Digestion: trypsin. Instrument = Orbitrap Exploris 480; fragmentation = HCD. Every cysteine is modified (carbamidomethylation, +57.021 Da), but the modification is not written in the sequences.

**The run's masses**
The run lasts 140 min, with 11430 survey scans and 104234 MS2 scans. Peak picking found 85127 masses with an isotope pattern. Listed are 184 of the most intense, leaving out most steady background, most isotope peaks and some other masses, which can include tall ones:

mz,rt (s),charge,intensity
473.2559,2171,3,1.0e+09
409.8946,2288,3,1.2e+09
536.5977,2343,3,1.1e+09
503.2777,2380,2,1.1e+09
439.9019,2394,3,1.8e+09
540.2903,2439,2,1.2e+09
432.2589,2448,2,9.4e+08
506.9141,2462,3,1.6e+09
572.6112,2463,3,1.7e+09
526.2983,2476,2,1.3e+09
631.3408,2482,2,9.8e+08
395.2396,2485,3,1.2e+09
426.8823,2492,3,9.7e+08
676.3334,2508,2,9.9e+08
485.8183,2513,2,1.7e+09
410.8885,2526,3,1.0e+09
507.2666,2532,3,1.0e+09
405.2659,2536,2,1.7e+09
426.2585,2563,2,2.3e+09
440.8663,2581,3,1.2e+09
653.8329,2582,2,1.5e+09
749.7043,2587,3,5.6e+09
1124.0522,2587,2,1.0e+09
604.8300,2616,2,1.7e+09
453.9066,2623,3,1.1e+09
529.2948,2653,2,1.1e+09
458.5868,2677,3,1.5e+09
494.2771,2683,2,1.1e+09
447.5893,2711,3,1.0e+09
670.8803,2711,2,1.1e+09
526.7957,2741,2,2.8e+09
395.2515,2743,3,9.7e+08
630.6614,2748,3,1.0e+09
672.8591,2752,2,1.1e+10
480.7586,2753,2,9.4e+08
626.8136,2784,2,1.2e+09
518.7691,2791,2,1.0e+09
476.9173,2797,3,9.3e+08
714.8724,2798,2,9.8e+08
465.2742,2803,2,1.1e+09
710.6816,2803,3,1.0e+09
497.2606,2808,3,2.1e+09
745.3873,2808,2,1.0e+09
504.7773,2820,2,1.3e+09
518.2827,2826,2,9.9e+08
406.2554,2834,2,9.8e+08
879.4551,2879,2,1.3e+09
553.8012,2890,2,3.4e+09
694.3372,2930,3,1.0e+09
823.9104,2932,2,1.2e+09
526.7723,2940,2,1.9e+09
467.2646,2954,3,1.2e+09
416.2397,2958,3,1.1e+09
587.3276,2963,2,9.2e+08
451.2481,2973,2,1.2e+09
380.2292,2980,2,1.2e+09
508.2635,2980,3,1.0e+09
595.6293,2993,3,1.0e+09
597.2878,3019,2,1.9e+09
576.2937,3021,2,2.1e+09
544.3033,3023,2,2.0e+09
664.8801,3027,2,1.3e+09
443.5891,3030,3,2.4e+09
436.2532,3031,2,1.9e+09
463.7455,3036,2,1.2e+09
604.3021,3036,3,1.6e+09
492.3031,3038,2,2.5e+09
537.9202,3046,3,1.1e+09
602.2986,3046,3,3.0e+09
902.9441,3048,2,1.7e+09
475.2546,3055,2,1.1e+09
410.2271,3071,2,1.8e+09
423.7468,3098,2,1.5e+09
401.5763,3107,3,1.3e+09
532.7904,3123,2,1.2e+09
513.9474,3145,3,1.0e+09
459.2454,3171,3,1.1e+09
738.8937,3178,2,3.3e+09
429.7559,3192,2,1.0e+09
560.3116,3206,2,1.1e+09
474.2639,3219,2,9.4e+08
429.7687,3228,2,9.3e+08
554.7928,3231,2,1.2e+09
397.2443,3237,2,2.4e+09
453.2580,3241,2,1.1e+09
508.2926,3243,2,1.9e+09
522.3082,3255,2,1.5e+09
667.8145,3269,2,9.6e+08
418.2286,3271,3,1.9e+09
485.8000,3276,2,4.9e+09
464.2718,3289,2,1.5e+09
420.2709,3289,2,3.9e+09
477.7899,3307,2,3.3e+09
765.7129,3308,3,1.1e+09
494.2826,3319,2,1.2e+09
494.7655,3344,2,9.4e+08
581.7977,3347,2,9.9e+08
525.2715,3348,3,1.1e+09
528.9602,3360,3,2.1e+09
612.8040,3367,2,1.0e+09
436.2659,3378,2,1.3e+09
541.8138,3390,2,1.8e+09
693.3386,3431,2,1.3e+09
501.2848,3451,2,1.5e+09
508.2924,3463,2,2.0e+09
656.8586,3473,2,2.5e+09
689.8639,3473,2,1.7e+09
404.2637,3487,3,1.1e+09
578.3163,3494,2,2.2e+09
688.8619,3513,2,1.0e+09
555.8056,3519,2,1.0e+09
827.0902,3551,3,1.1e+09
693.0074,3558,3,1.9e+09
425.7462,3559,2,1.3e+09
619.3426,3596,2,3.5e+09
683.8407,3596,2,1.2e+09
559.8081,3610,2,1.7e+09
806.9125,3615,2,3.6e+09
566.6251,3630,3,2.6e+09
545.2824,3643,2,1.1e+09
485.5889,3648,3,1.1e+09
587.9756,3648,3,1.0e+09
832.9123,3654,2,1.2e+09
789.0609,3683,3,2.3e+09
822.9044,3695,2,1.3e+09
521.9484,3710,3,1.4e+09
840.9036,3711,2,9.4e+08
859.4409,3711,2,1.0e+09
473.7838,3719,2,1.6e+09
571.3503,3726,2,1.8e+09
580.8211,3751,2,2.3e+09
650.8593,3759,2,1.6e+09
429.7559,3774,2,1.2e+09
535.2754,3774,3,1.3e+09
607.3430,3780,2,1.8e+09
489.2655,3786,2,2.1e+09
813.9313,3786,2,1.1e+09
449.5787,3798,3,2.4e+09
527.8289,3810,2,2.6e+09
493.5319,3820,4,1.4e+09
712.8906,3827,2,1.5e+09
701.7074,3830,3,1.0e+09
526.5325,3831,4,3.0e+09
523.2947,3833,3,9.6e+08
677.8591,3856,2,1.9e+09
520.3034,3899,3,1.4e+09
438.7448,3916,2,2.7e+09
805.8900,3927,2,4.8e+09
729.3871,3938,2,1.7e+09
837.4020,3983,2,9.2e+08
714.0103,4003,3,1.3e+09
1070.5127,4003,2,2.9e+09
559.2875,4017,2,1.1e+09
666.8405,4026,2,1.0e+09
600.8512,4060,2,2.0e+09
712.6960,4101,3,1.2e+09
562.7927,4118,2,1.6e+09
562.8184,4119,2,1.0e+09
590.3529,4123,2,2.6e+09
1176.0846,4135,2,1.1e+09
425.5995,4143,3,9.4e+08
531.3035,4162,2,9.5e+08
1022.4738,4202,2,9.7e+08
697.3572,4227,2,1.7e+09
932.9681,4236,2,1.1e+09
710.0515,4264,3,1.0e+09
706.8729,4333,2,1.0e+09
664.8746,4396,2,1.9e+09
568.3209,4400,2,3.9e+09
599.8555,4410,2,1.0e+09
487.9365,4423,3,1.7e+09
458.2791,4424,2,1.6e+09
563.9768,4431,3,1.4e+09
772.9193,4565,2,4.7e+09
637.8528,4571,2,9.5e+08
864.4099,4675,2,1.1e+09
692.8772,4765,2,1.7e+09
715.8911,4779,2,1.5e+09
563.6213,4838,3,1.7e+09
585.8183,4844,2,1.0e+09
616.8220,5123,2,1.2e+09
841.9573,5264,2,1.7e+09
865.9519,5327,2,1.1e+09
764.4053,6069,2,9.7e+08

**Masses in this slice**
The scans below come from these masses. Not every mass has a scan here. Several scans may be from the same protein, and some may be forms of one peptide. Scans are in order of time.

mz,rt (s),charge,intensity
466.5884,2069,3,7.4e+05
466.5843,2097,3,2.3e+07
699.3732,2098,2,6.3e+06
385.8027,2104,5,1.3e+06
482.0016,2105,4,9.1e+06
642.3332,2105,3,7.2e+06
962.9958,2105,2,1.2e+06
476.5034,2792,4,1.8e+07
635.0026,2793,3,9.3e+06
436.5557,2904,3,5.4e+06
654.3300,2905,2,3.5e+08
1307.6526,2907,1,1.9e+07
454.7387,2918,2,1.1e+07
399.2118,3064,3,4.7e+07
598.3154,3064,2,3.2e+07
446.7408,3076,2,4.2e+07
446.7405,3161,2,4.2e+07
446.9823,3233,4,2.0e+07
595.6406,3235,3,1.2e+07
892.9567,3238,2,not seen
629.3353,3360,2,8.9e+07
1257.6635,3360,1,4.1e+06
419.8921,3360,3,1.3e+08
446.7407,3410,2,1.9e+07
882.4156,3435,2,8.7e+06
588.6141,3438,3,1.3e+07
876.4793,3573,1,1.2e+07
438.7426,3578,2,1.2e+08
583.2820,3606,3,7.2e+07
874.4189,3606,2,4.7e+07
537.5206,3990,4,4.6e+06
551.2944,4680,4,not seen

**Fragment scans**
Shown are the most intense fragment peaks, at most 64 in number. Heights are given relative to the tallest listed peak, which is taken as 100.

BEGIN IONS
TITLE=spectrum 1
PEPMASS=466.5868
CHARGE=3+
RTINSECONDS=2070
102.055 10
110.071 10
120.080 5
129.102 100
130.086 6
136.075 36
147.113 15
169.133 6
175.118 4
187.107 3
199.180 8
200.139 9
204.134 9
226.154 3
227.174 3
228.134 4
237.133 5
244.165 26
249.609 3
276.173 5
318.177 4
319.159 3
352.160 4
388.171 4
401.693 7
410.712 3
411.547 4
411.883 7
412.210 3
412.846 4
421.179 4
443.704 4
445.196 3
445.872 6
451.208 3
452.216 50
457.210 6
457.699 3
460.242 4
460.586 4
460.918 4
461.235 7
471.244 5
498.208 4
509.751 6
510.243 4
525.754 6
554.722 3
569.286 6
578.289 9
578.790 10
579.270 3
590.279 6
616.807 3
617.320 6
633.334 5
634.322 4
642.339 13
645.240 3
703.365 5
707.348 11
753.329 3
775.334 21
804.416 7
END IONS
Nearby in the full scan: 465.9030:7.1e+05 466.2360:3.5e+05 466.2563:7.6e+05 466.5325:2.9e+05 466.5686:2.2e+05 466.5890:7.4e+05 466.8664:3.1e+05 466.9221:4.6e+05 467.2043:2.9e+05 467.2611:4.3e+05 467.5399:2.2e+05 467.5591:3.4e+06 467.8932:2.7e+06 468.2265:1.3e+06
Fragment ions: y1+ at 147.113, y2+ at 204.134, y3+ at 318.177, y7+ at 703.365, y8+ at 804.416, y9++ at 471.244, y11++ at 578.289, y12++ at 642.339, y1-H2O+ at 129.102, y1-NH3+ at 130.086, y2-NH3+ at 187.107, y11-H2O++ at 569.286, y12-H2O++ at 633.334, b12-NH3++ at 617.320, precursor-NH3+++ at 460.586, imm(H) at 110.071, precursor-NH3+++ isotope at 460.918, y11++ isotope at 578.790
Match: LKDVHTGNTLNGK selected as M+1 (confidence 90%)

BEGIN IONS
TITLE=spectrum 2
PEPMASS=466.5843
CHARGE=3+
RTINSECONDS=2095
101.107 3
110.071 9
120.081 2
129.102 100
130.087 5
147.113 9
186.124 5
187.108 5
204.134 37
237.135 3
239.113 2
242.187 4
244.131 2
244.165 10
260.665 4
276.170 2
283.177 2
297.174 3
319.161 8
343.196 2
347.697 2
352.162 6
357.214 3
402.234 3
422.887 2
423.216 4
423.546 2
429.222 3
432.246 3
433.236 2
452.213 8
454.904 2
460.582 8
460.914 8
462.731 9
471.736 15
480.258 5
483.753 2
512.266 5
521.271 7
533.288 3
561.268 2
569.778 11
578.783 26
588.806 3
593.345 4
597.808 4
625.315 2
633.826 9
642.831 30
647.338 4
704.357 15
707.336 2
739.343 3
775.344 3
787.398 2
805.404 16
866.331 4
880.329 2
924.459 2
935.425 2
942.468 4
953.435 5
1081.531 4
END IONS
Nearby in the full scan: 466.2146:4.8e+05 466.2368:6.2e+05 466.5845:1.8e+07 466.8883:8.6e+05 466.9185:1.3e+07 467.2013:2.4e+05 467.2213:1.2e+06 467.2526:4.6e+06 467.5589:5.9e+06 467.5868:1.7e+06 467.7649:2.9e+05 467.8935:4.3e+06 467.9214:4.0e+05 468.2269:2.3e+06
Fragment ions: y1+ at 147.113, y2+ at 204.134, y3+ at 319.161, y4+ at 432.246, y5+ at 533.288, y6+ at 647.338, y7+ at 704.357, y8+ at 805.404, y9+ at 942.468, y9++ at 471.736, y10++ at 521.271, y11++ at 578.783, y12++ at 642.831, b2+ at 242.187, b3+ at 357.214, b5+ at 593.345, b5++ at 297.174, b6++ at 347.697, b9++ at 483.753, b11++ at 597.808, y1-H2O+ at 129.102, y1-NH3+ at 130.087, y2-H2O+ at 186.124, y2-NH3+ at 187.108, y8-H2O+ at 787.398, y9-H2O+ at 924.459, y9-H2O++ at 462.731, y10-H2O++ at 512.266, y11-H2O++ at 569.778, y12-H2O++ at 633.826, b11-H2O++ at 588.806, precursor-H2O+++ at 460.582, int VH at 237.135, int HT at 239.113, int KD at 244.131, int KDV at 343.196, int DVH at 352.162, int KDVH at 480.258, imm(K) at 101.107, imm(H) at 110.071, precursor-H2O+++ isotope at 460.914
Match: LKDVHTGNTLN[Deamidated]GK (confidence 99%)

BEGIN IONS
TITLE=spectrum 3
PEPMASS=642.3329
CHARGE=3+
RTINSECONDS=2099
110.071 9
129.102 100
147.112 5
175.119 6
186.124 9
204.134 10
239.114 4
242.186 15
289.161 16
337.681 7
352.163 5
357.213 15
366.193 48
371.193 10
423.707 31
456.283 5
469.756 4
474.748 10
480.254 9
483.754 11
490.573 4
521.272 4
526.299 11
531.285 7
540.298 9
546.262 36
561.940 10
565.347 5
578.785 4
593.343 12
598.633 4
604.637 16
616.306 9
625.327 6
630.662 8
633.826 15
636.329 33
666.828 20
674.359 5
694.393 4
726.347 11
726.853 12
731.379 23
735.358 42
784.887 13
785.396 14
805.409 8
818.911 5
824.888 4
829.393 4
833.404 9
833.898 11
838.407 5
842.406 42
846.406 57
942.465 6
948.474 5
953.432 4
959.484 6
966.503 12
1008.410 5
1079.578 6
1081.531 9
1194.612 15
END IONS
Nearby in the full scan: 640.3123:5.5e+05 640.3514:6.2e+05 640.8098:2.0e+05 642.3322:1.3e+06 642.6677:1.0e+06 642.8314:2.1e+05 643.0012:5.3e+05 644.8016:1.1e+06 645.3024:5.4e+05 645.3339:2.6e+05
Compared with scan 2, this peptide measures about 527.25 Da heavier. Recurring here: scan 2's b2+, b3+, b5+ and b9++. Moved by the same mass, divided by the ion's charge: that scan's y1+ to 674.359 (y6+ here), y2+ to 731.379 (y7+ here), y3+ to 846.406 (y8+ here), y4+ to 959.484 (y9+ here), y9++ to 735.358 (y14++ here).
Fragment ions: y1+ at 175.119, y2+ at 289.161, y5+ at 546.262, y6+ at 674.359, y6++ at 337.681, y7+ at 731.379, y7++ at 366.193, y8+ at 846.406, y8++ at 423.707, y9+ at 959.484, y12++ at 616.306, y13++ at 666.828, y14++ at 735.358, y15++ at 784.887, y16++ at 842.406, y16+++ at 561.940, y17+++ at 604.637, b2+ at 242.186, b3+ at 357.213, b4+ at 456.283, b5+ at 593.343, b6+ at 694.393, b9+ at 966.503, b9++ at 483.754, b10+ at 1079.578, b10++ at 540.298, b11+ at 1194.612, b16++ at 818.911, y9-NH3+ at 942.465, y11-H2O++ at 578.785, y14-H2O++ at 726.347, y16-H2O++ at 833.404, y16-NH3++ at 833.898, b9-H2O++ at 474.748, b10-H2O++ at 531.285, a5+ at 565.347, precursor-H2O+++ at 636.329, int GK at 186.124, int HT at 239.114, int DVH at 352.163, int KDVH at 480.254, imm(H) at 110.071, y14-H2O++ isotope at 726.853, y15++ isotope at 785.396
Match: LKDVHTGNTLN[Deamidated]GKGAENR (confidence 99%)

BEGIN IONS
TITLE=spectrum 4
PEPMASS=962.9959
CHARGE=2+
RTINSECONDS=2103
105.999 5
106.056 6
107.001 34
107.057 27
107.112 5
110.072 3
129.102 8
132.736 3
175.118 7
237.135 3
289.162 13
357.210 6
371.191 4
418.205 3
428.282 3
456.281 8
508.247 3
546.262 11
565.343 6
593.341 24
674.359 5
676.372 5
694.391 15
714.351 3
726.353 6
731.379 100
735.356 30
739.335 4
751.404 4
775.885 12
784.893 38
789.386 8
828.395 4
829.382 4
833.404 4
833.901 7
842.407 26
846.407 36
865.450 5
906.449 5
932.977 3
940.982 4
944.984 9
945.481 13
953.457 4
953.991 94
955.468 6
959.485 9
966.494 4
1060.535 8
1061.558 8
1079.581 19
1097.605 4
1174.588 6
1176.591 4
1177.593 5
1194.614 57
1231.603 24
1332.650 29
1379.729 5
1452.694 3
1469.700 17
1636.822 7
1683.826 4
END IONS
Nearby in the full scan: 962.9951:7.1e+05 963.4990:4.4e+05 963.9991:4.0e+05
The same neutral mass as scan 3, in a different charge state and at about the same time. Shared peaks include scan 3's y5+, y6+, y7+, y8+, y9+, y14++, y15++ and y16++.
Fragment ions: y1+ at 175.118, y2+ at 289.162, y3+ at 418.205, y5+ at 546.262, y6+ at 674.359, y7+ at 731.379, y8+ at 846.407, y9+ at 959.485, y10+ at 1060.535, y11+ at 1174.588, y12+ at 1231.603, y13+ at 1332.650, y14+ at 1469.700, y14++ at 735.356, y15++ at 784.893, y16+ at 1683.826, y16++ at 842.407, y17++ at 906.449, b3+ at 357.210, b4+ at 456.281, b5+ at 593.341, b6+ at 694.391, b7+ at 751.404, b8+ at 865.450, b9+ at 966.494, b10+ at 1079.581, b11+ at 1194.614, b13+ at 1379.729, b16+ at 1636.822, y7-NH3+ at 714.351, y8-H2O+ at 828.395, y8-NH3+ at 829.382, y14-NH3+ at 1452.694, y14-H2O++ at 726.353, y15-H2O++ at 775.885, y16-H2O++ at 833.404, y16-NH3++ at 833.901, b6-H2O+ at 676.372, b10-H2O+ at 1061.558, b11-H2O+ at 1176.591, b11-NH3+ at 1177.593, a5+ at 565.343, precursor-H2O++ at 953.991, int VH at 237.135, imm(H) at 110.072
Match: LKDVHTGNTLN[Deamidated]GKGAENR (confidence 99%)

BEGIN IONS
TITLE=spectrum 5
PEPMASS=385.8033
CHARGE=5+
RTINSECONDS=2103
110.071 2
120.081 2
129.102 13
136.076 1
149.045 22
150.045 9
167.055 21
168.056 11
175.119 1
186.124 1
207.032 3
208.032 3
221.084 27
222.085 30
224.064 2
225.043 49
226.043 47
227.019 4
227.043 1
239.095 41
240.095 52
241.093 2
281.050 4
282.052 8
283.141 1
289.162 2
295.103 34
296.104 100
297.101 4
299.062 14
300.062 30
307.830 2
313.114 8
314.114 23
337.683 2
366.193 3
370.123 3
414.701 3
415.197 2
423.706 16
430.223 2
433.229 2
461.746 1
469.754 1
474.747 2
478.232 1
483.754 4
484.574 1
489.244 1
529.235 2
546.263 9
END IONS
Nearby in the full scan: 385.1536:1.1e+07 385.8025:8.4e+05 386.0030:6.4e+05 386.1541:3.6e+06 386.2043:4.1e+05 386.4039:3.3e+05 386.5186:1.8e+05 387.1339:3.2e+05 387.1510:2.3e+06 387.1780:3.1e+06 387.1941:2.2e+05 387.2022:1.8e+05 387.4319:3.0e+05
The same neutral mass as scan 4, at another charge and at about the same time. The peaks in common include that scan's y1+, y2+ and y5+.
Fragment ions: y1+ at 175.119, y2+ at 289.162, y4+ at 489.244, y5+ at 546.263, y6++ at 337.683, y7++ at 366.193, y8++ at 423.706, b8++ at 433.229, b9++ at 483.754, y5-NH3+ at 529.235, y8-H2O++ at 414.701, y8-NH3++ at 415.197, b9-H2O++ at 474.747, imm(H) at 110.071
Match: LKDVHTGNTLN[Deamidated]GKGAENR (confidence 90%)

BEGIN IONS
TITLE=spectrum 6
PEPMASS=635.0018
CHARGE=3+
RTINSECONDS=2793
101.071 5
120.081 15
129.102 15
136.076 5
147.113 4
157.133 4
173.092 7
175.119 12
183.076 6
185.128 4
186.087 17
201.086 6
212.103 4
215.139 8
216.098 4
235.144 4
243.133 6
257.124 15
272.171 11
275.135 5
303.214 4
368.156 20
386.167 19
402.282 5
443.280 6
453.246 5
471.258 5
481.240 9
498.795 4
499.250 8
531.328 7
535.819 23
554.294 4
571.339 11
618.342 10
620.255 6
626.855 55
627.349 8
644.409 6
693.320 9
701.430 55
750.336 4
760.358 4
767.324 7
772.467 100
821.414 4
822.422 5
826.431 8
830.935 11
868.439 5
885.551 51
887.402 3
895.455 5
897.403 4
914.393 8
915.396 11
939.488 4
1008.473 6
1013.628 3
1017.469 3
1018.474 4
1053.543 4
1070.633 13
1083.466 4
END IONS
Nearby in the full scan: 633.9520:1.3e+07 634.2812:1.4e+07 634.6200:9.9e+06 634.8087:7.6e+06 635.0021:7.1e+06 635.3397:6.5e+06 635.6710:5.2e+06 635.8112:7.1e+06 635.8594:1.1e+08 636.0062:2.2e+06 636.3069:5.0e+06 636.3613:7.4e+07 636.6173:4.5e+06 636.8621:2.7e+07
Fragment ions: y1+ at 175.119, y2+ at 272.171, y5+ at 693.320, y6+ at 821.414, y13++ at 830.935, y13+++ at 554.294, y14++ at 895.455, b2+ at 243.133, y13-NH3++ at 822.422, a2+ at 215.139, imm(Q) at 101.071, imm(Y) at 136.076
Match: LENNEKLQIKYEEPR (confidence 90%)

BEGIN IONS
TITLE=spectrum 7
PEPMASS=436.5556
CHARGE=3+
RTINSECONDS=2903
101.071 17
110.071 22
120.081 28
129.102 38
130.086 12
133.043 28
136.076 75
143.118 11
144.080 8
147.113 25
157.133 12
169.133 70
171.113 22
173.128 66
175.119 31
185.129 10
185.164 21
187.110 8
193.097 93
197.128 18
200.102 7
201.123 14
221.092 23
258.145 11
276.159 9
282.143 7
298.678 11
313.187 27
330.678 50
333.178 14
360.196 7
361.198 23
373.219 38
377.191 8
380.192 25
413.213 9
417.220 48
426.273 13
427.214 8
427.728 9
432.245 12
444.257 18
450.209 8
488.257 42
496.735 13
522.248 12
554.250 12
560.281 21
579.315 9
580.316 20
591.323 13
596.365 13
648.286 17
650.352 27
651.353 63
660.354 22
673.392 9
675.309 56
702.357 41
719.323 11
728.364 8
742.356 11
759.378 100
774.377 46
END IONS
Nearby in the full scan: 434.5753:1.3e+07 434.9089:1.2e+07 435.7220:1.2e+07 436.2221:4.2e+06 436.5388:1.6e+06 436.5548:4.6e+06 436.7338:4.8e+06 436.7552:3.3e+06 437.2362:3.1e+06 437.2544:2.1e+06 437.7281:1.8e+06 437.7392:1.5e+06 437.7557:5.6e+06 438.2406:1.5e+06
Fragment ions: y1+ at 175.119, y3+ at 360.196, y4+ at 417.220, y5+ at 488.257, y6+ at 648.286, y7+ at 719.323, b2+ at 185.129, b3+ at 313.187, b4+ at 426.273, a2+ at 157.133, imm(Q) at 101.071, imm(C(cam)) at 133.043, imm(Y) at 136.076
Match: IAQIYACAGANR (confidence 99%)
Probably mixed in: GYAFVGEK (2+, m/z 435.72): y1+ at 147.113, b2+ at 221.092, y3+ at 333.178, y4+ at 432.245, y5+ at 579.315, y6+ at 650.352

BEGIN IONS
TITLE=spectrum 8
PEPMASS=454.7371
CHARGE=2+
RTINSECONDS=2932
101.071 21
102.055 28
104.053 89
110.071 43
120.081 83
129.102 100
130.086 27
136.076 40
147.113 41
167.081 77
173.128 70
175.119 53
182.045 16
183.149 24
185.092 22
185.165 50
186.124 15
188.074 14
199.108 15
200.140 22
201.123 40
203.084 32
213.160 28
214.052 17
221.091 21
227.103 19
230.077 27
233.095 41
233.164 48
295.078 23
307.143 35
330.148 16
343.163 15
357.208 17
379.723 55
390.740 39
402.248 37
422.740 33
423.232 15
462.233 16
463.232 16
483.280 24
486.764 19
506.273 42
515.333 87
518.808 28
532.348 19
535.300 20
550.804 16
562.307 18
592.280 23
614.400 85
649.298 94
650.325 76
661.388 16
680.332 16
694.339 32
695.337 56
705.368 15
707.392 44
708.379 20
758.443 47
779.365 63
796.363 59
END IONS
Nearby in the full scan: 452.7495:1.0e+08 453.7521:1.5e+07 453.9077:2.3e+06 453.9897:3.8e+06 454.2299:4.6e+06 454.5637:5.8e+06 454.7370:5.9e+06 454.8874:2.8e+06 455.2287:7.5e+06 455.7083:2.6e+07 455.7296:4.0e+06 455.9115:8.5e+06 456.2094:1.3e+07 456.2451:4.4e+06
Fragment ions: y1+ at 175.119, y3+ at 402.248, y4+ at 515.333, y5+ at 614.400, b2+ at 295.078, b3-CH4SO+ at 330.148, precursor-CH4SO++ at 422.740, imm(M) at 104.053
Match: M[Oxidation]M[Oxidation]VILNR (confidence 99%)

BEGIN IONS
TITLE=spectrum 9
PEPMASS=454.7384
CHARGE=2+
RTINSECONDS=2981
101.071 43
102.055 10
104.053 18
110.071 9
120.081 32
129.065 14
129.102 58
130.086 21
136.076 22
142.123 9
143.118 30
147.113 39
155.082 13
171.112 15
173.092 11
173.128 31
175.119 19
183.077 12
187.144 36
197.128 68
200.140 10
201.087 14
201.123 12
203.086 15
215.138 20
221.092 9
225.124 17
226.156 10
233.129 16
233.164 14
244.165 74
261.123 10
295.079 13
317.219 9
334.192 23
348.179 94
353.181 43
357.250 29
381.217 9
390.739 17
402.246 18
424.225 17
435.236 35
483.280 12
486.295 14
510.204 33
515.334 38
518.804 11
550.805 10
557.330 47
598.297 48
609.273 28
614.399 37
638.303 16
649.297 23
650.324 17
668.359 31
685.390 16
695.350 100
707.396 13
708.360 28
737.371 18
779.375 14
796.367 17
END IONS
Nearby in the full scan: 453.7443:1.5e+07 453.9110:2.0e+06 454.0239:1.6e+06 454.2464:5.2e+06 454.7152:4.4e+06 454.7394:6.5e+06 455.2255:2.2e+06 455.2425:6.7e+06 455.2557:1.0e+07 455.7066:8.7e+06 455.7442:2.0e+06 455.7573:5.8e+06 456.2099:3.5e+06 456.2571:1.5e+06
The same precursor as scan 8. Shared peaks include scan 8's b2+, y1+, y3+, y4+ and y5+.
Fragment ions: y1+ at 175.119, y3+ at 402.246, y4+ at 515.334, y5+ at 614.399, y6++ at 381.217, b2+ at 295.079, imm(M) at 104.053
Match: M[Oxidation]M[Oxidation]VILNR (confidence 90%)

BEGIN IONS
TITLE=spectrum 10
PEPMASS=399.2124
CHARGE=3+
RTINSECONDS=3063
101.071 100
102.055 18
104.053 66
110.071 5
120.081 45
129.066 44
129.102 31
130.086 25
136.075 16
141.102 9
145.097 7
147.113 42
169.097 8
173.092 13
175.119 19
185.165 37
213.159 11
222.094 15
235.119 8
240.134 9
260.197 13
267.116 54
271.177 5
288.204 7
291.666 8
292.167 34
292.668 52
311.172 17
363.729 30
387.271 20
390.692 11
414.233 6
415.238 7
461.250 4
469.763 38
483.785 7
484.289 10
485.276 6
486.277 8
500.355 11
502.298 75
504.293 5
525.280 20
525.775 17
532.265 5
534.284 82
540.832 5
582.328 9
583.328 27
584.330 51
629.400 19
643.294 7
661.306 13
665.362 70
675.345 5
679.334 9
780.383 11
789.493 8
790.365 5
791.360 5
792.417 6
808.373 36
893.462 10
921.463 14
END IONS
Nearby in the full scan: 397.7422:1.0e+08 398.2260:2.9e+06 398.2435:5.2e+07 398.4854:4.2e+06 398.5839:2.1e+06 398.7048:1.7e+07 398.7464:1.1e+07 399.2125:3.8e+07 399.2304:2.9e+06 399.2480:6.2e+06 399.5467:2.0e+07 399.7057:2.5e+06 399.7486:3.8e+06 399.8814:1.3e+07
Fragment ions: y1+ at 147.113, y2+ at 260.197, y7++ at 469.763, y8++ at 534.284, b2+ at 129.066, y1-H2O+ at 129.102, y1-NH3+ at 130.086, y7-NH3++ at 461.250, y8-H2O++ at 525.280, y8-NH3++ at 525.775, a2+ at 101.071, int NRFN at 532.265, imm(E) at 102.055, imm(F) at 120.081
Match: GAENRFNFIK (confidence 90%)

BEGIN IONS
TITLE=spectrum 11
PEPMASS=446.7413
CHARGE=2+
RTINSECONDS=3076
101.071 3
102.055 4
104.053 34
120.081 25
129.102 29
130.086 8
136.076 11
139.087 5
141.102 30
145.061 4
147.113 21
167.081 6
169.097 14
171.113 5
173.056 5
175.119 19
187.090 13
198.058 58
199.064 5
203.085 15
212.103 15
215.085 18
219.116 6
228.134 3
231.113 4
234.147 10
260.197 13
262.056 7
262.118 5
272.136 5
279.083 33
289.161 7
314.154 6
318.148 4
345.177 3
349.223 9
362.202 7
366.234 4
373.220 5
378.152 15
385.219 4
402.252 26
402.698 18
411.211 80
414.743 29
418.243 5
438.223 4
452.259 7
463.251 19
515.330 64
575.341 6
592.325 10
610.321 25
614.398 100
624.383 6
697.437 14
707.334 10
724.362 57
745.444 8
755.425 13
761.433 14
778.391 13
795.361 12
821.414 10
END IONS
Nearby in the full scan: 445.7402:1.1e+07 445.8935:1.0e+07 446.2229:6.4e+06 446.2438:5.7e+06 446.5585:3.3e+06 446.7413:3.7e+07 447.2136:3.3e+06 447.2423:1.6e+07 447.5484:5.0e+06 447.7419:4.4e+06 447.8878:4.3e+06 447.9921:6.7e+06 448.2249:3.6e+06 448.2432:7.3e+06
Compared with scan 8, this peptide measures about 15.99 Da lighter. The peaks in common include scan 8's y1+, y4+ and y5+. Moved by the same mass: that scan's b2+ to 279.083.
Fragment ions: y1+ at 175.119, y2+ at 289.161, y4+ at 515.330, y5+ at 614.398, y6+ at 761.433, b2+ at 279.083, b3+ at 378.152, y2-NH3+ at 272.136, y3-NH3+ at 385.219, y6-CH4SO+ at 697.437, b2-CH4SO+ at 215.085, b3-CH4SO+ at 314.154, precursor-CH4SO++ at 414.743, precursor-NH3++ at 438.223, imm(M) at 104.053
Match: MM[Oxidation]VILNR (confidence 80%); or M[Oxidation]MVILNR (confidence 15%)
The fragments leave the site open.

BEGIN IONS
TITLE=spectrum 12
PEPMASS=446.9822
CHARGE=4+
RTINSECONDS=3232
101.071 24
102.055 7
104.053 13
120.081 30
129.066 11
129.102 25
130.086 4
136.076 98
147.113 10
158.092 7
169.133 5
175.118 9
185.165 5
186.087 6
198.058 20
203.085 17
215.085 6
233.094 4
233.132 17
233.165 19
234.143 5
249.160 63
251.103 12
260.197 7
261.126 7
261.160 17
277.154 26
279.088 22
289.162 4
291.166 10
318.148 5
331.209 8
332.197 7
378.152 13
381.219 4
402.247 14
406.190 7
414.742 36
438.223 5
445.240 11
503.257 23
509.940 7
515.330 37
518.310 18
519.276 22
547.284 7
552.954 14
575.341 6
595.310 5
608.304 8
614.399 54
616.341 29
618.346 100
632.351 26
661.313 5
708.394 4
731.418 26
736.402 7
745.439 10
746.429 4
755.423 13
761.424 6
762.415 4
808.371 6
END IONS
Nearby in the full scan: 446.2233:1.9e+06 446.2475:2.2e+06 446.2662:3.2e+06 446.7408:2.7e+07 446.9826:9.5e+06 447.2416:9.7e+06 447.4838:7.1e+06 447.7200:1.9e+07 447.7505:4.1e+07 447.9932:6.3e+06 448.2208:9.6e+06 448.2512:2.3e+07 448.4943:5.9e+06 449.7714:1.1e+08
Fragment ions: y1+ at 147.113, y2+ at 234.143, y4+ at 445.240, y5+ at 608.304, y6+ at 736.402, y12+++ at 509.940, y13+++ at 552.954, b2+ at 129.066, y1-H2O+ at 129.102, y1-NH3+ at 130.086, y9-NH3++ at 547.284, a2+ at 101.071, imm(E) at 102.055, imm(F) at 120.081, imm(Y) at 136.076
Match: GAENRFNFIKYPNSK (confidence 99%)
Probably mixed in: M[Oxidation]MVILNR (2+, m/z 446.74): y1+ at 175.118, y2+ at 289.162, b3+ at 378.152, y3+ at 402.247, y4+ at 515.330, y5+ at 614.399, y6+ at 745.439

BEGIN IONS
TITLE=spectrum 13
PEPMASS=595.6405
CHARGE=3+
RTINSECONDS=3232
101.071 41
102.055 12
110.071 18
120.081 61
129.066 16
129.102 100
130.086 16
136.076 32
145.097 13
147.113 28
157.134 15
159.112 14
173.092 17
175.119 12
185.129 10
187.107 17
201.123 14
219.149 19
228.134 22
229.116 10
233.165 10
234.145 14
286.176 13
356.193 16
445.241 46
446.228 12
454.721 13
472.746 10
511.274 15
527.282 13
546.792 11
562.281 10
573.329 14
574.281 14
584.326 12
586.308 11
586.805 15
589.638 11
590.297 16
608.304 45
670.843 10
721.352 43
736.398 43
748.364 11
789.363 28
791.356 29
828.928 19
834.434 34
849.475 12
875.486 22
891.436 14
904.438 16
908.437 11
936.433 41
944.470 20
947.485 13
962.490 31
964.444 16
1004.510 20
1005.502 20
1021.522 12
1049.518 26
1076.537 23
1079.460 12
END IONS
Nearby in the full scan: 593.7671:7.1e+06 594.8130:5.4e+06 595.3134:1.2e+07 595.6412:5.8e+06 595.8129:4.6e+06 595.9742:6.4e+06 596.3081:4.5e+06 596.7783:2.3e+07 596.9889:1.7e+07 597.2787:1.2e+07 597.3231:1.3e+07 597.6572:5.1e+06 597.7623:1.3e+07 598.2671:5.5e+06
Same neutral mass as scan 12, at another charge and at about the same time. Recurring here: that scan's b2+, y1+, y2+, y4+, y5+ and y6+.
Fragment ions: y1+ at 147.113, y2+ at 234.145, y4+ at 445.241, y5+ at 608.304, y6+ at 736.398, y7+ at 849.475, y13++ at 828.928, b2+ at 129.066, b7+ at 789.363, b8+ at 936.433, b9+ at 1049.518, b11++ at 670.843, y1-H2O+ at 129.102, y1-NH3+ at 130.086, y5-H2O+ at 590.297, y9-H2O++ at 546.792, a2+ at 101.071, a8+ at 908.437, a9+ at 1021.522, precursor-H2O+++ at 589.638, imm(E) at 102.055, imm(F) at 120.081, imm(Y) at 136.076
Match: GAENRFNFIKYPNSK (confidence 99%)

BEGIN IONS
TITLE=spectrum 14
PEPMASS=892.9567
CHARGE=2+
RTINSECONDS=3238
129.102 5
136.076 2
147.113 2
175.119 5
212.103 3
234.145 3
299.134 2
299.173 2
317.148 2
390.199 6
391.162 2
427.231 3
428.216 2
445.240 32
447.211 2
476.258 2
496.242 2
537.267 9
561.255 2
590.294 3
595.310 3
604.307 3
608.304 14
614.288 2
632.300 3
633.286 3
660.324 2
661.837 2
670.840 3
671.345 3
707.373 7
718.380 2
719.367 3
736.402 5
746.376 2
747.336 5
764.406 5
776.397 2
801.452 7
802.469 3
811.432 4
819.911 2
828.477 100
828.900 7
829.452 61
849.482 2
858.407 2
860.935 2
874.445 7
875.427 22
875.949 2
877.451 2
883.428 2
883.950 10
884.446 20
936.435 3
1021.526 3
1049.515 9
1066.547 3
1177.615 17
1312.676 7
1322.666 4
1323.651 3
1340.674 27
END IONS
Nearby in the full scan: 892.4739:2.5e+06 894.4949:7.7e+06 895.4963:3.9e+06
Same neutral mass as scan 13, at another charge and at about the same time. The peaks in common include scan 13's b9+, b11++, y1+, y2+, y4+, y5+, y6+ and y7+.
Fragment ions: y1+ at 147.113, y2+ at 234.145, y4+ at 445.240, y5+ at 608.304, y6+ at 736.402, y7+ at 849.482, y12++ at 764.406, b8+ at 936.435, b9+ at 1049.515, b10+ at 1177.615, b11+ at 1340.674, b11++ at 670.840, b12++ at 719.367, b14++ at 819.911, y1-H2O+ at 129.102, y4-H2O+ at 427.231, y4-NH3+ at 428.216, y5-H2O+ at 590.294, b11-H2O+ at 1322.666, b11-NH3+ at 1323.651, b11-H2O++ at 661.837, a9+ at 1021.526, a11+ at 1312.676, precursor-H2O++ at 883.950, precursor-NH3++ at 884.446, int PNS at 299.134, imm(Y) at 136.076, b11++ isotope at 671.345
Match: GAENRFNFIKYPNSK (confidence 99%)

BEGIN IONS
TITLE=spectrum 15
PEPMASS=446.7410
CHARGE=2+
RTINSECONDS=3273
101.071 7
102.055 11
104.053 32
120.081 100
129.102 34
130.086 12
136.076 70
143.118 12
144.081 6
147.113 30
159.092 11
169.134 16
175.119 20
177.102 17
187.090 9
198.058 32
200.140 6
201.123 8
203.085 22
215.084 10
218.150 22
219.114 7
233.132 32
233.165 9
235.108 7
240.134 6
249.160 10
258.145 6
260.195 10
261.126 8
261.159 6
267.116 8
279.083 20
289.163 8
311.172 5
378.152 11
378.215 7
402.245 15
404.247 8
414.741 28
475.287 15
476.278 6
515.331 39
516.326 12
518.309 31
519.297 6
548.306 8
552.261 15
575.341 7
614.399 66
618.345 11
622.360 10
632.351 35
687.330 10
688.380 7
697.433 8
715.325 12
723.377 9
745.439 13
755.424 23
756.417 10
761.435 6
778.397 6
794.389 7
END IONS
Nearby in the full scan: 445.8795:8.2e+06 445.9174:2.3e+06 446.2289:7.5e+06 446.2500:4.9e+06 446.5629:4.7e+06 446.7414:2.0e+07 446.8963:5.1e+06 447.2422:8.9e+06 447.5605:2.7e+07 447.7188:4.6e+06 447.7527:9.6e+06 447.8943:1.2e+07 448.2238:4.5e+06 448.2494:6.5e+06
Against scan 8, this peptide measures about 15.99 Da lighter. The peaks in common include scan 8's y1+, y3+, y4+ and y5+. Shifted by that mass: scan 8's b2+ to 279.083.
Fragment ions: y1+ at 175.119, y2+ at 289.163, y3+ at 402.245, y4+ at 515.331, y5+ at 614.399, y6+ at 745.439, b2+ at 279.083, b3+ at 378.152, b2-CH4SO+ at 215.084, precursor-CH4SO++ at 414.741, imm(M) at 104.053
Match: M[Oxidation]MVILNR (confidence 75%); or MM[Oxidation]VILNR (confidence 20%)
The fragments leave the site open.
Probably mixed in: MRYTYFASVAK (3+, m/z 446.23): y1+ at 147.113, y2+ at 218.150, y4+ at 404.247, y5+ at 475.287, b4+ at 552.261, y6+ at 622.360, b5+ at 715.325

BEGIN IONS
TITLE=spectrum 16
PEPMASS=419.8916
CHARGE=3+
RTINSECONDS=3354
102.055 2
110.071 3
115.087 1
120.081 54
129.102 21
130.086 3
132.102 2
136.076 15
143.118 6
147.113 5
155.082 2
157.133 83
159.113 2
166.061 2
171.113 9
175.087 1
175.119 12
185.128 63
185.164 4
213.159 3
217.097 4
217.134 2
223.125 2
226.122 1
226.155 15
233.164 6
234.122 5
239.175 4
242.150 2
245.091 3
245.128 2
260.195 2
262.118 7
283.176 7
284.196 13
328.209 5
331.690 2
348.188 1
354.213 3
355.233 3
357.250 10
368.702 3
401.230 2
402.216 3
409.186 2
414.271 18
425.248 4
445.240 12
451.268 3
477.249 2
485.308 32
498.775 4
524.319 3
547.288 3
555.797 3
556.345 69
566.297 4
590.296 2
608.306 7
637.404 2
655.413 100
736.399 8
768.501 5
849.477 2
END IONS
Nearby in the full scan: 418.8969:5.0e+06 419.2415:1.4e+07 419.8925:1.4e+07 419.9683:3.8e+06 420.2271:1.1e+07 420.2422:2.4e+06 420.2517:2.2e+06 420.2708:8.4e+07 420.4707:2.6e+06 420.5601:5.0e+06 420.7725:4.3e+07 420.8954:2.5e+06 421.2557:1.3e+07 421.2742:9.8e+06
Compared with scan 14, the neutral mass is about 527.25 Da lighter. Recurring here: that scan's y1+, y4+, y5+, y6+ and y7+. Moved by the same mass: scan 14's b8+ to 409.186 (b3+ here).
Fragment ions: y1+ at 147.113, y3+ at 348.188, y4+ at 445.240, y4++ at 223.125, y5+ at 608.306, y6+ at 736.399, y6++ at 368.702, y7+ at 849.477, y7++ at 425.248, y8++ at 498.775, y9++ at 555.797, b2+ at 262.118, b3+ at 409.186, y1-H2O+ at 129.102, y1-NH3+ at 130.086, y5-H2O+ at 590.296, b2-NH3+ at 245.091, a2+ at 234.122, imm(F) at 120.081, imm(Y) at 136.076
Match: FNFIKYPNSK (confidence 99%)
Probably mixed in: ALVAAGPKL (2+, m/z 420.27): y1+ at 132.102, b2+ at 185.128, y2+ at 260.195, b3+ at 284.196, b4+ at 355.233, y3+ at 357.250, y4+ at 414.271, y5+ at 485.308, y6+ at 556.345, y7+ at 655.413, y8+ at 768.501

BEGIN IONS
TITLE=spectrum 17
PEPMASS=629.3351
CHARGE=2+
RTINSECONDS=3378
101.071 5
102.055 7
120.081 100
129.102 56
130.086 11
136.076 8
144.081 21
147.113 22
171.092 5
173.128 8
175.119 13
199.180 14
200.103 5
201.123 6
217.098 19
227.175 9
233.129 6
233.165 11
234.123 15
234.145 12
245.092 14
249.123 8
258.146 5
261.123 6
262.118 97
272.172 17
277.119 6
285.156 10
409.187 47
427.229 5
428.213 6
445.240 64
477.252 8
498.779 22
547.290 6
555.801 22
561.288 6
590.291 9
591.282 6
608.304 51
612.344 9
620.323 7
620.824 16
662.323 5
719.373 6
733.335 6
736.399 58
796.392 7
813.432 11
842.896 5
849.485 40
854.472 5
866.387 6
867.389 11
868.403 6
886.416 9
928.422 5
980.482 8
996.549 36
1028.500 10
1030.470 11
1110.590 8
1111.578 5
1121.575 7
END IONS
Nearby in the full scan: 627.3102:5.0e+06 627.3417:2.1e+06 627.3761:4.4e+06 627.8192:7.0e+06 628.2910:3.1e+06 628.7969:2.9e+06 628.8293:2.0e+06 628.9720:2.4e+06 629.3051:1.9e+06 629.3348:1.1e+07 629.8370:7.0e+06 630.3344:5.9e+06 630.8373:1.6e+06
The same neutral mass as scan 16, in a different charge state and at about the same time. Shared peaks include scan 16's b3+, y1+, y4+, y5+, y6+, y7+, y8++ and y9++.
Fragment ions: y1+ at 147.113, y2+ at 234.145, y4+ at 445.240, y5+ at 608.304, y6+ at 736.399, y7+ at 849.485, y8+ at 996.549, y8++ at 498.779, y9+ at 1110.590, y9++ at 555.801, b2+ at 262.118, b3+ at 409.187, b6+ at 813.432, y1-H2O+ at 129.102, y1-NH3+ at 130.086, y4-H2O+ at 427.229, y4-NH3+ at 428.213, y5-H2O+ at 590.291, y5-NH3+ at 591.282, y6-NH3+ at 719.373, y9-NH3++ at 547.290, b2-NH3+ at 245.092, a2+ at 234.123, precursor-H2O++ at 620.323, precursor-NH3++ at 620.824, int YP-CO at 233.129, int YP at 261.123, imm(F) at 120.081, imm(Y) at 136.076
Match: FNFIKYPNSK (confidence 99%)

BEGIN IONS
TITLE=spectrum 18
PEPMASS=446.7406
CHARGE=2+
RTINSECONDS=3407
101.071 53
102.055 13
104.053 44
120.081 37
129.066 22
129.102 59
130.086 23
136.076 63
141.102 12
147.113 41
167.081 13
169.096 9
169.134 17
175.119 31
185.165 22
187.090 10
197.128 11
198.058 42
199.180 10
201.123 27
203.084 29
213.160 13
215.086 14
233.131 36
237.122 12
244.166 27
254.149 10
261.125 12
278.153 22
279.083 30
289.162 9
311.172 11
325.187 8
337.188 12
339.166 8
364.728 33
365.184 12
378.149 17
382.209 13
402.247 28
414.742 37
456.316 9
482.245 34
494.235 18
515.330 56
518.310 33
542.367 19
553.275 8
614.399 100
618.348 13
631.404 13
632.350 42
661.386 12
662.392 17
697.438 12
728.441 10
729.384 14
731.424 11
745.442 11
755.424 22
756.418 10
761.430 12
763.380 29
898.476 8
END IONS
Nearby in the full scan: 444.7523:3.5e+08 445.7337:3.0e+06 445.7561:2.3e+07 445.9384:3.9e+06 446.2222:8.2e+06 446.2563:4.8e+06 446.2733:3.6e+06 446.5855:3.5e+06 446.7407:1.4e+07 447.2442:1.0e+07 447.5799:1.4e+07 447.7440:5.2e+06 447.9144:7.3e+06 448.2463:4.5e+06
Relative to scan 8, the neutral mass is about 15.99 Da lighter. The peaks in common include that scan's y1+, y3+, y4+ and y5+. Moved by the same mass: that scan's b2+ to 279.083.
Fragment ions: y1+ at 175.119, y2+ at 289.162, y3+ at 402.247, y4+ at 515.330, y5+ at 614.399, y6+ at 745.442, b2+ at 279.083, b3+ at 378.149, b2-CH4SO+ at 215.086, precursor-CH4SO++ at 414.742, imm(M) at 104.053
Match: M[Oxidation]MVILNR (confidence 60%); or MM[Oxidation]VILNR (confidence 40%)
The fragments leave the site open.

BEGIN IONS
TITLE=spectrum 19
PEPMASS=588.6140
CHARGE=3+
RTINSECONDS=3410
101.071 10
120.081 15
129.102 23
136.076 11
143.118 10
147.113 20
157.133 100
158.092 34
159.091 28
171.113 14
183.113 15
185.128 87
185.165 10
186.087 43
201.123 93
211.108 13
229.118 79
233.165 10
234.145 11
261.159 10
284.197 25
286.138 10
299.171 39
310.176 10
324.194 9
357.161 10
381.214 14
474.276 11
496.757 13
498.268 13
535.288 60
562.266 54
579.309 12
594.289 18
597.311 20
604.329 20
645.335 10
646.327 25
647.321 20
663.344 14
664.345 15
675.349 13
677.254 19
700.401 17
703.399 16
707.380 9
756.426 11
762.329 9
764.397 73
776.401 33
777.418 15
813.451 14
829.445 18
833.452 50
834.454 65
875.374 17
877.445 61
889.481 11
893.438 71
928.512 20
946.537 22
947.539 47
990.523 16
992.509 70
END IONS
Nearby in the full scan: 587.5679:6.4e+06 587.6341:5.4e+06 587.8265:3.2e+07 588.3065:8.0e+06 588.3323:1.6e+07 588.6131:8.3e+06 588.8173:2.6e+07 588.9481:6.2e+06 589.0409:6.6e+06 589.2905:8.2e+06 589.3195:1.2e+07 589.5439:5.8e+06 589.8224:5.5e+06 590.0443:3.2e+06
Fragment ions: y1+ at 147.113, y2+ at 234.145, y5+ at 604.329, y6+ at 703.399, y7+ at 889.481, y8+ at 990.523, b5+ at 677.254, y1-H2O+ at 129.102, y9-H2O++ at 535.288, imm(Q) at 101.071, imm(W) at 159.091
Match: M[Oxidation]REEDPTWVIEQSK (confidence 90%)
Probably mixed in: NALTTLPM[Oxidation]GGGK (2+, m/z 588.31): b2+ at 186.087, b3+ at 299.171, y6+ at 562.266, y7+ at 675.349, y8+ at 776.401, y9+ at 877.445

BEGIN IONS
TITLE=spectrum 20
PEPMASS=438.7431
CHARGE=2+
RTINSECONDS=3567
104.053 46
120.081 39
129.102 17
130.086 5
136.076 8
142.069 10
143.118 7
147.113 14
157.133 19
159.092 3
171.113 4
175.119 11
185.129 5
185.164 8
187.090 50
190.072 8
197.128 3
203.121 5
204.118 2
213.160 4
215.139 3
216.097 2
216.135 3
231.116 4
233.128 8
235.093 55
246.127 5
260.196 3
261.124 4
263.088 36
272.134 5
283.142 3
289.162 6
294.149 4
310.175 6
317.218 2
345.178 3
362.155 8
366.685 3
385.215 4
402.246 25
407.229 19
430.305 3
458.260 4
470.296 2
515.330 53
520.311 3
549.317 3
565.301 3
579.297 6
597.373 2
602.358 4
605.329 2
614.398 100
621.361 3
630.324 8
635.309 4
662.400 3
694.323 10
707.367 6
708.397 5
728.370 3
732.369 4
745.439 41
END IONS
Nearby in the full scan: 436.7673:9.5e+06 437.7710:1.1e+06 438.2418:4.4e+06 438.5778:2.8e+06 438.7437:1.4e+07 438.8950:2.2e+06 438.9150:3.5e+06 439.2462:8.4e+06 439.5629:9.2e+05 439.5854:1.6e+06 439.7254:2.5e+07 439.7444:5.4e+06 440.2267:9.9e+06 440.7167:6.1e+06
Against scan 8, this peptide measures about 31.99 Da lighter. Shared peaks include that scan's y1+, y3+, y4+ and y5+. Moved by the same mass: scan 8's b2+ to 263.088.
Fragment ions: y1+ at 175.119, y2+ at 289.162, y3+ at 402.246, y4+ at 515.330, y5+ at 614.398, y6+ at 745.439, b2+ at 263.088, b3+ at 362.155, y2-NH3+ at 272.134, y5-NH3+ at 597.373, a2+ at 235.093, int VI-CO at 185.164, int MV-CO at 203.121, int VI at 213.160, int MV at 231.116, imm(M) at 104.053
Match: MMVILNR (confidence 99%)

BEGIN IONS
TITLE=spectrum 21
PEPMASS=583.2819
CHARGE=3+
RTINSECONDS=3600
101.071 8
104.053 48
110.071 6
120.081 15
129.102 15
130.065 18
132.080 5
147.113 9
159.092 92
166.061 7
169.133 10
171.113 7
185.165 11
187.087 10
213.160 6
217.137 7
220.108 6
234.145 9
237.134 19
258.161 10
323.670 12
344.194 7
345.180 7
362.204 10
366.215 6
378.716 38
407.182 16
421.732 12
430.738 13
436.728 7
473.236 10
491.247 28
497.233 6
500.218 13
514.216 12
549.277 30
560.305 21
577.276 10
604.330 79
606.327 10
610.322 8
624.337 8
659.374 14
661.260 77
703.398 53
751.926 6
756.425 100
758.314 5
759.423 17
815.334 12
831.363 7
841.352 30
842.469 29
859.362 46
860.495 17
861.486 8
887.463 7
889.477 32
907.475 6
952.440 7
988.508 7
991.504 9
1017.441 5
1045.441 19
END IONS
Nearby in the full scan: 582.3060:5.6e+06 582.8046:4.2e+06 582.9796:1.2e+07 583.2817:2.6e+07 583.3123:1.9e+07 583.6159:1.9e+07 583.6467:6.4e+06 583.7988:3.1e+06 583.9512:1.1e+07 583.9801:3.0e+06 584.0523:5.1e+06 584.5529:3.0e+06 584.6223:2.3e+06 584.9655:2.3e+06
Compared with scan 19, the neutral mass is about 16.00 Da lighter. Recurring here: scan 19's y1+, y2+, y5+, y6+ and y7+. Moved by the same mass: that scan's b5+ to 661.260.
Fragment ions: y1+ at 147.113, y2+ at 234.145, y3+ at 362.204, y4+ at 491.247, y5+ at 604.330, y6+ at 703.398, y7+ at 889.477, b5+ at 661.260, b6+ at 758.314, b7+ at 859.362, b8+ at 1045.441, y1-H2O+ at 129.102, y3-H2O+ at 344.194, y3-NH3+ at 345.180, y4-H2O+ at 473.236, y7-NH3++ at 436.728, b7-H2O+ at 841.352, b8-H2O++ at 514.216, a7+ at 831.363, a8+ at 1017.441, precursor-H2O+++ at 577.276, int VI-CO at 185.165, int VI at 213.160, int DPTW at 500.218, imm(Q) at 101.071, imm(M) at 104.053, imm(W) at 159.092
Match: MREEDPTWVIEQSK (confidence 99%)
Probably mixed in: VHPTGGPITMPVGDQIK (3+, m/z 582.98): b2+ at 237.134, b6+ at 549.277, y5+ at 560.305, y6+ at 659.374, y7+ at 756.425, y8+ at 887.463, y9+ at 988.508, b10+ at 991.504

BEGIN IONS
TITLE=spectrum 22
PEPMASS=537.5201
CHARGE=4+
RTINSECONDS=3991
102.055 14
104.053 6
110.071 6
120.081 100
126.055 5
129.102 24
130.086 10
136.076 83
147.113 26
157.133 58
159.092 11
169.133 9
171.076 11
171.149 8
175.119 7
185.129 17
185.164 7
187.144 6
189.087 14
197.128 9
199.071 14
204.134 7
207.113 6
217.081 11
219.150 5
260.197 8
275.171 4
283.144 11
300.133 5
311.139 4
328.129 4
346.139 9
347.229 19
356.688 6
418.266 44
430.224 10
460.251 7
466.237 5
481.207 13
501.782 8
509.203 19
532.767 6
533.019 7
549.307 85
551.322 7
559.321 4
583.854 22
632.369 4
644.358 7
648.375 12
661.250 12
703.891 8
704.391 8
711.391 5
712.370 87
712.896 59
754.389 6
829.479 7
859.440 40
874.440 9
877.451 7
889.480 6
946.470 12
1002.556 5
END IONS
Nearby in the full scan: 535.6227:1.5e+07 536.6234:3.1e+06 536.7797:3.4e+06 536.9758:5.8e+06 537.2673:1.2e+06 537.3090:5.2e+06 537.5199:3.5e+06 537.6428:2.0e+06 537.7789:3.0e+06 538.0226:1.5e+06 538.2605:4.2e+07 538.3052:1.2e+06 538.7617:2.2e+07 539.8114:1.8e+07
Fragment ions: y1+ at 175.119, y5+ at 632.369, y7+ at 889.480, y8+ at 1002.556, y8++ at 501.782, y9++ at 551.322, y10++ at 644.358, b5+ at 661.250, precursor-H2O++++ at 532.767, precursor-NH3++++ at 533.019, imm(E) at 102.055, imm(M) at 104.053, imm(W) at 159.092
Match: MREEDPTWVIEQSKELR selected as M+1 (confidence 75%)

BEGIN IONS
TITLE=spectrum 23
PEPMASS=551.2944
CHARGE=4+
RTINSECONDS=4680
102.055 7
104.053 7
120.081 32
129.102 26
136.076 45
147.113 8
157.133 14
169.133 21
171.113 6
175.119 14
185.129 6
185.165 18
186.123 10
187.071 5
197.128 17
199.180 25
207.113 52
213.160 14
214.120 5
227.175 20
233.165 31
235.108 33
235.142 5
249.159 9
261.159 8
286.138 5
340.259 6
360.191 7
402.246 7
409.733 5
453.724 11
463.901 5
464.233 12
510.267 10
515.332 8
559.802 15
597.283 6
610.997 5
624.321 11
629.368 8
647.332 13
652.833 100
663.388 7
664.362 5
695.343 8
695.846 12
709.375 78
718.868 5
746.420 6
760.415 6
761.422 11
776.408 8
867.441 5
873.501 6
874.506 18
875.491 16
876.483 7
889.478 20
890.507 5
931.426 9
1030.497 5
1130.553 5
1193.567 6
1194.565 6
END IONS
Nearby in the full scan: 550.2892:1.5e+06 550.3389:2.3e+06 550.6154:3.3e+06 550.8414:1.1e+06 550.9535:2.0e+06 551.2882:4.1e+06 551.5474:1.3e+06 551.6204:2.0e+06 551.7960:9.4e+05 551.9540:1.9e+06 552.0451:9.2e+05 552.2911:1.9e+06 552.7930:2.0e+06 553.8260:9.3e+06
Relative to scan 20, the neutral mass is about 1325.68 Da heavier. Shared peaks include scan 20's y1+, y3+ and y4+.
Fragment ions: y1+ at 175.119, y3+ at 402.246, y4+ at 515.332, y7+ at 876.483, y12++ at 718.868, b2+ at 185.129, b4-NH3++ at 197.128, a2+ at 157.133, imm(E) at 102.055, imm(M) at 104.053
Match: AIKPLNESDTEKMMVILNR (confidence 90%)

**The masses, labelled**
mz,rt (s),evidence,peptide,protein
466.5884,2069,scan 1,LKDVHTGNTLNGK selected as M+1,Elongation factor G (A0A3E4KYX4)
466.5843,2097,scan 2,LKDVHTGNTLN[Deamidated]GK,Elongation factor G (A0A3E4KYX4)
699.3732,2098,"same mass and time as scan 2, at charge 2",LKDVHTGNTLN[Deamidated]GK,Elongation factor G (A0A3E4KYX4)
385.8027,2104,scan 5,LKDVHTGNTLN[Deamidated]GKGAENR,Elongation factor G (A0A3E4KYX4)
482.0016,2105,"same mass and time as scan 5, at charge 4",LKDVHTGNTLN[Deamidated]GKGAENR,Elongation factor G (A0A3E4KYX4)
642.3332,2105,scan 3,LKDVHTGNTLN[Deamidated]GKGAENR,Elongation factor G (A0A3E4KYX4)
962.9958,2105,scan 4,LKDVHTGNTLN[Deamidated]GKGAENR,Elongation factor G (A0A3E4KYX4)
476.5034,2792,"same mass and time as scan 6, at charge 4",LENNEKLQIKYEEPR,Elongation factor G (A0A3E4KYX4)
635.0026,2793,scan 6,LENNEKLQIKYEEPR,Elongation factor G (A0A3E4KYX4)
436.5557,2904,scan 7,IAQIYACAGANR,Elongation factor G (A0A3E4KYX4)
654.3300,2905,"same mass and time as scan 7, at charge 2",IAQIYACAGANR,Elongation factor G (A0A3E4KYX4)
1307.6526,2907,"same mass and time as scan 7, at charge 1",IAQIYACAGANR,Elongation factor G (A0A3E4KYX4)
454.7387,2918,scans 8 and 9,M[Oxidation]M[Oxidation]VILNR,Elongation factor G (A0A3E4KYX4)
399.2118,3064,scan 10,GAENRFNFIK,Elongation factor G (A0A3E4KYX4)
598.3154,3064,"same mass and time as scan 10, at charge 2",GAENRFNFIK,Elongation factor G (A0A3E4KYX4)
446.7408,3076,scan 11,MM[Oxidation]VILNR (site uncertain),Elongation factor G (A0A3E4KYX4)
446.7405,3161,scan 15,M[Oxidation]MVILNR (site uncertain),Elongation factor G (A0A3E4KYX4)
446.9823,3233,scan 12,GAENRFNFIKYPNSK,Elongation factor G (A0A3E4KYX4)
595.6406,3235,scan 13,GAENRFNFIKYPNSK,Elongation factor G (A0A3E4KYX4)
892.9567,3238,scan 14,GAENRFNFIKYPNSK,Elongation factor G (A0A3E4KYX4)
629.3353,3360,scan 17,FNFIKYPNSK,Elongation factor G (A0A3E4KYX4)
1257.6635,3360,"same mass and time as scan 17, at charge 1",FNFIKYPNSK,Elongation factor G (A0A3E4KYX4)
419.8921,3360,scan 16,FNFIKYPNSK,Elongation factor G (A0A3E4KYX4)
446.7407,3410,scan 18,M[Oxidation]MVILNR (site uncertain),Elongation factor G (A0A3E4KYX4)
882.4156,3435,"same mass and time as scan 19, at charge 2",M[Oxidation]REEDPTWVIEQSK,Elongation factor G (A0A3E4KYX4)
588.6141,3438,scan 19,M[Oxidation]REEDPTWVIEQSK,Elongation factor G (A0A3E4KYX4)
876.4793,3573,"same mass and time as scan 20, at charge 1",MMVILNR,Elongation factor G (A0A3E4KYX4)
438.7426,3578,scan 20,MMVILNR,Elongation factor G (A0A3E4KYX4)
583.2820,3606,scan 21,MREEDPTWVIEQSK,Elongation factor G (A0A3E4KYX4)
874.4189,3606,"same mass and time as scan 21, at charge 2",MREEDPTWVIEQSK,Elongation factor G (A0A3E4KYX4)
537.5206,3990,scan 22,MREEDPTWVIEQSKELR selected as M+1 (uncertain),"Elongation factor G (A0A3E4KYX4), if the peptide is right"
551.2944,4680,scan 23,AIKPLNESDTEKMMVILNR,Elongation factor G (A0A3E4KYX4)

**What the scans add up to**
- Scans 1, 2, 3, 4, 5, 6, 7, 8, 9, 10, 11, 12, 13, 14, 15, 16, 17, 18, 19, 20, 21 and 23: 10 peptides of Elongation factor G (DWX27_15790, A0A3E4KYX4, Bacteroides intestinalis). These scans cover residues 344-355, 372-399, 403-435 and 457-471 of its 718 residues. Scan 22 may belong here too.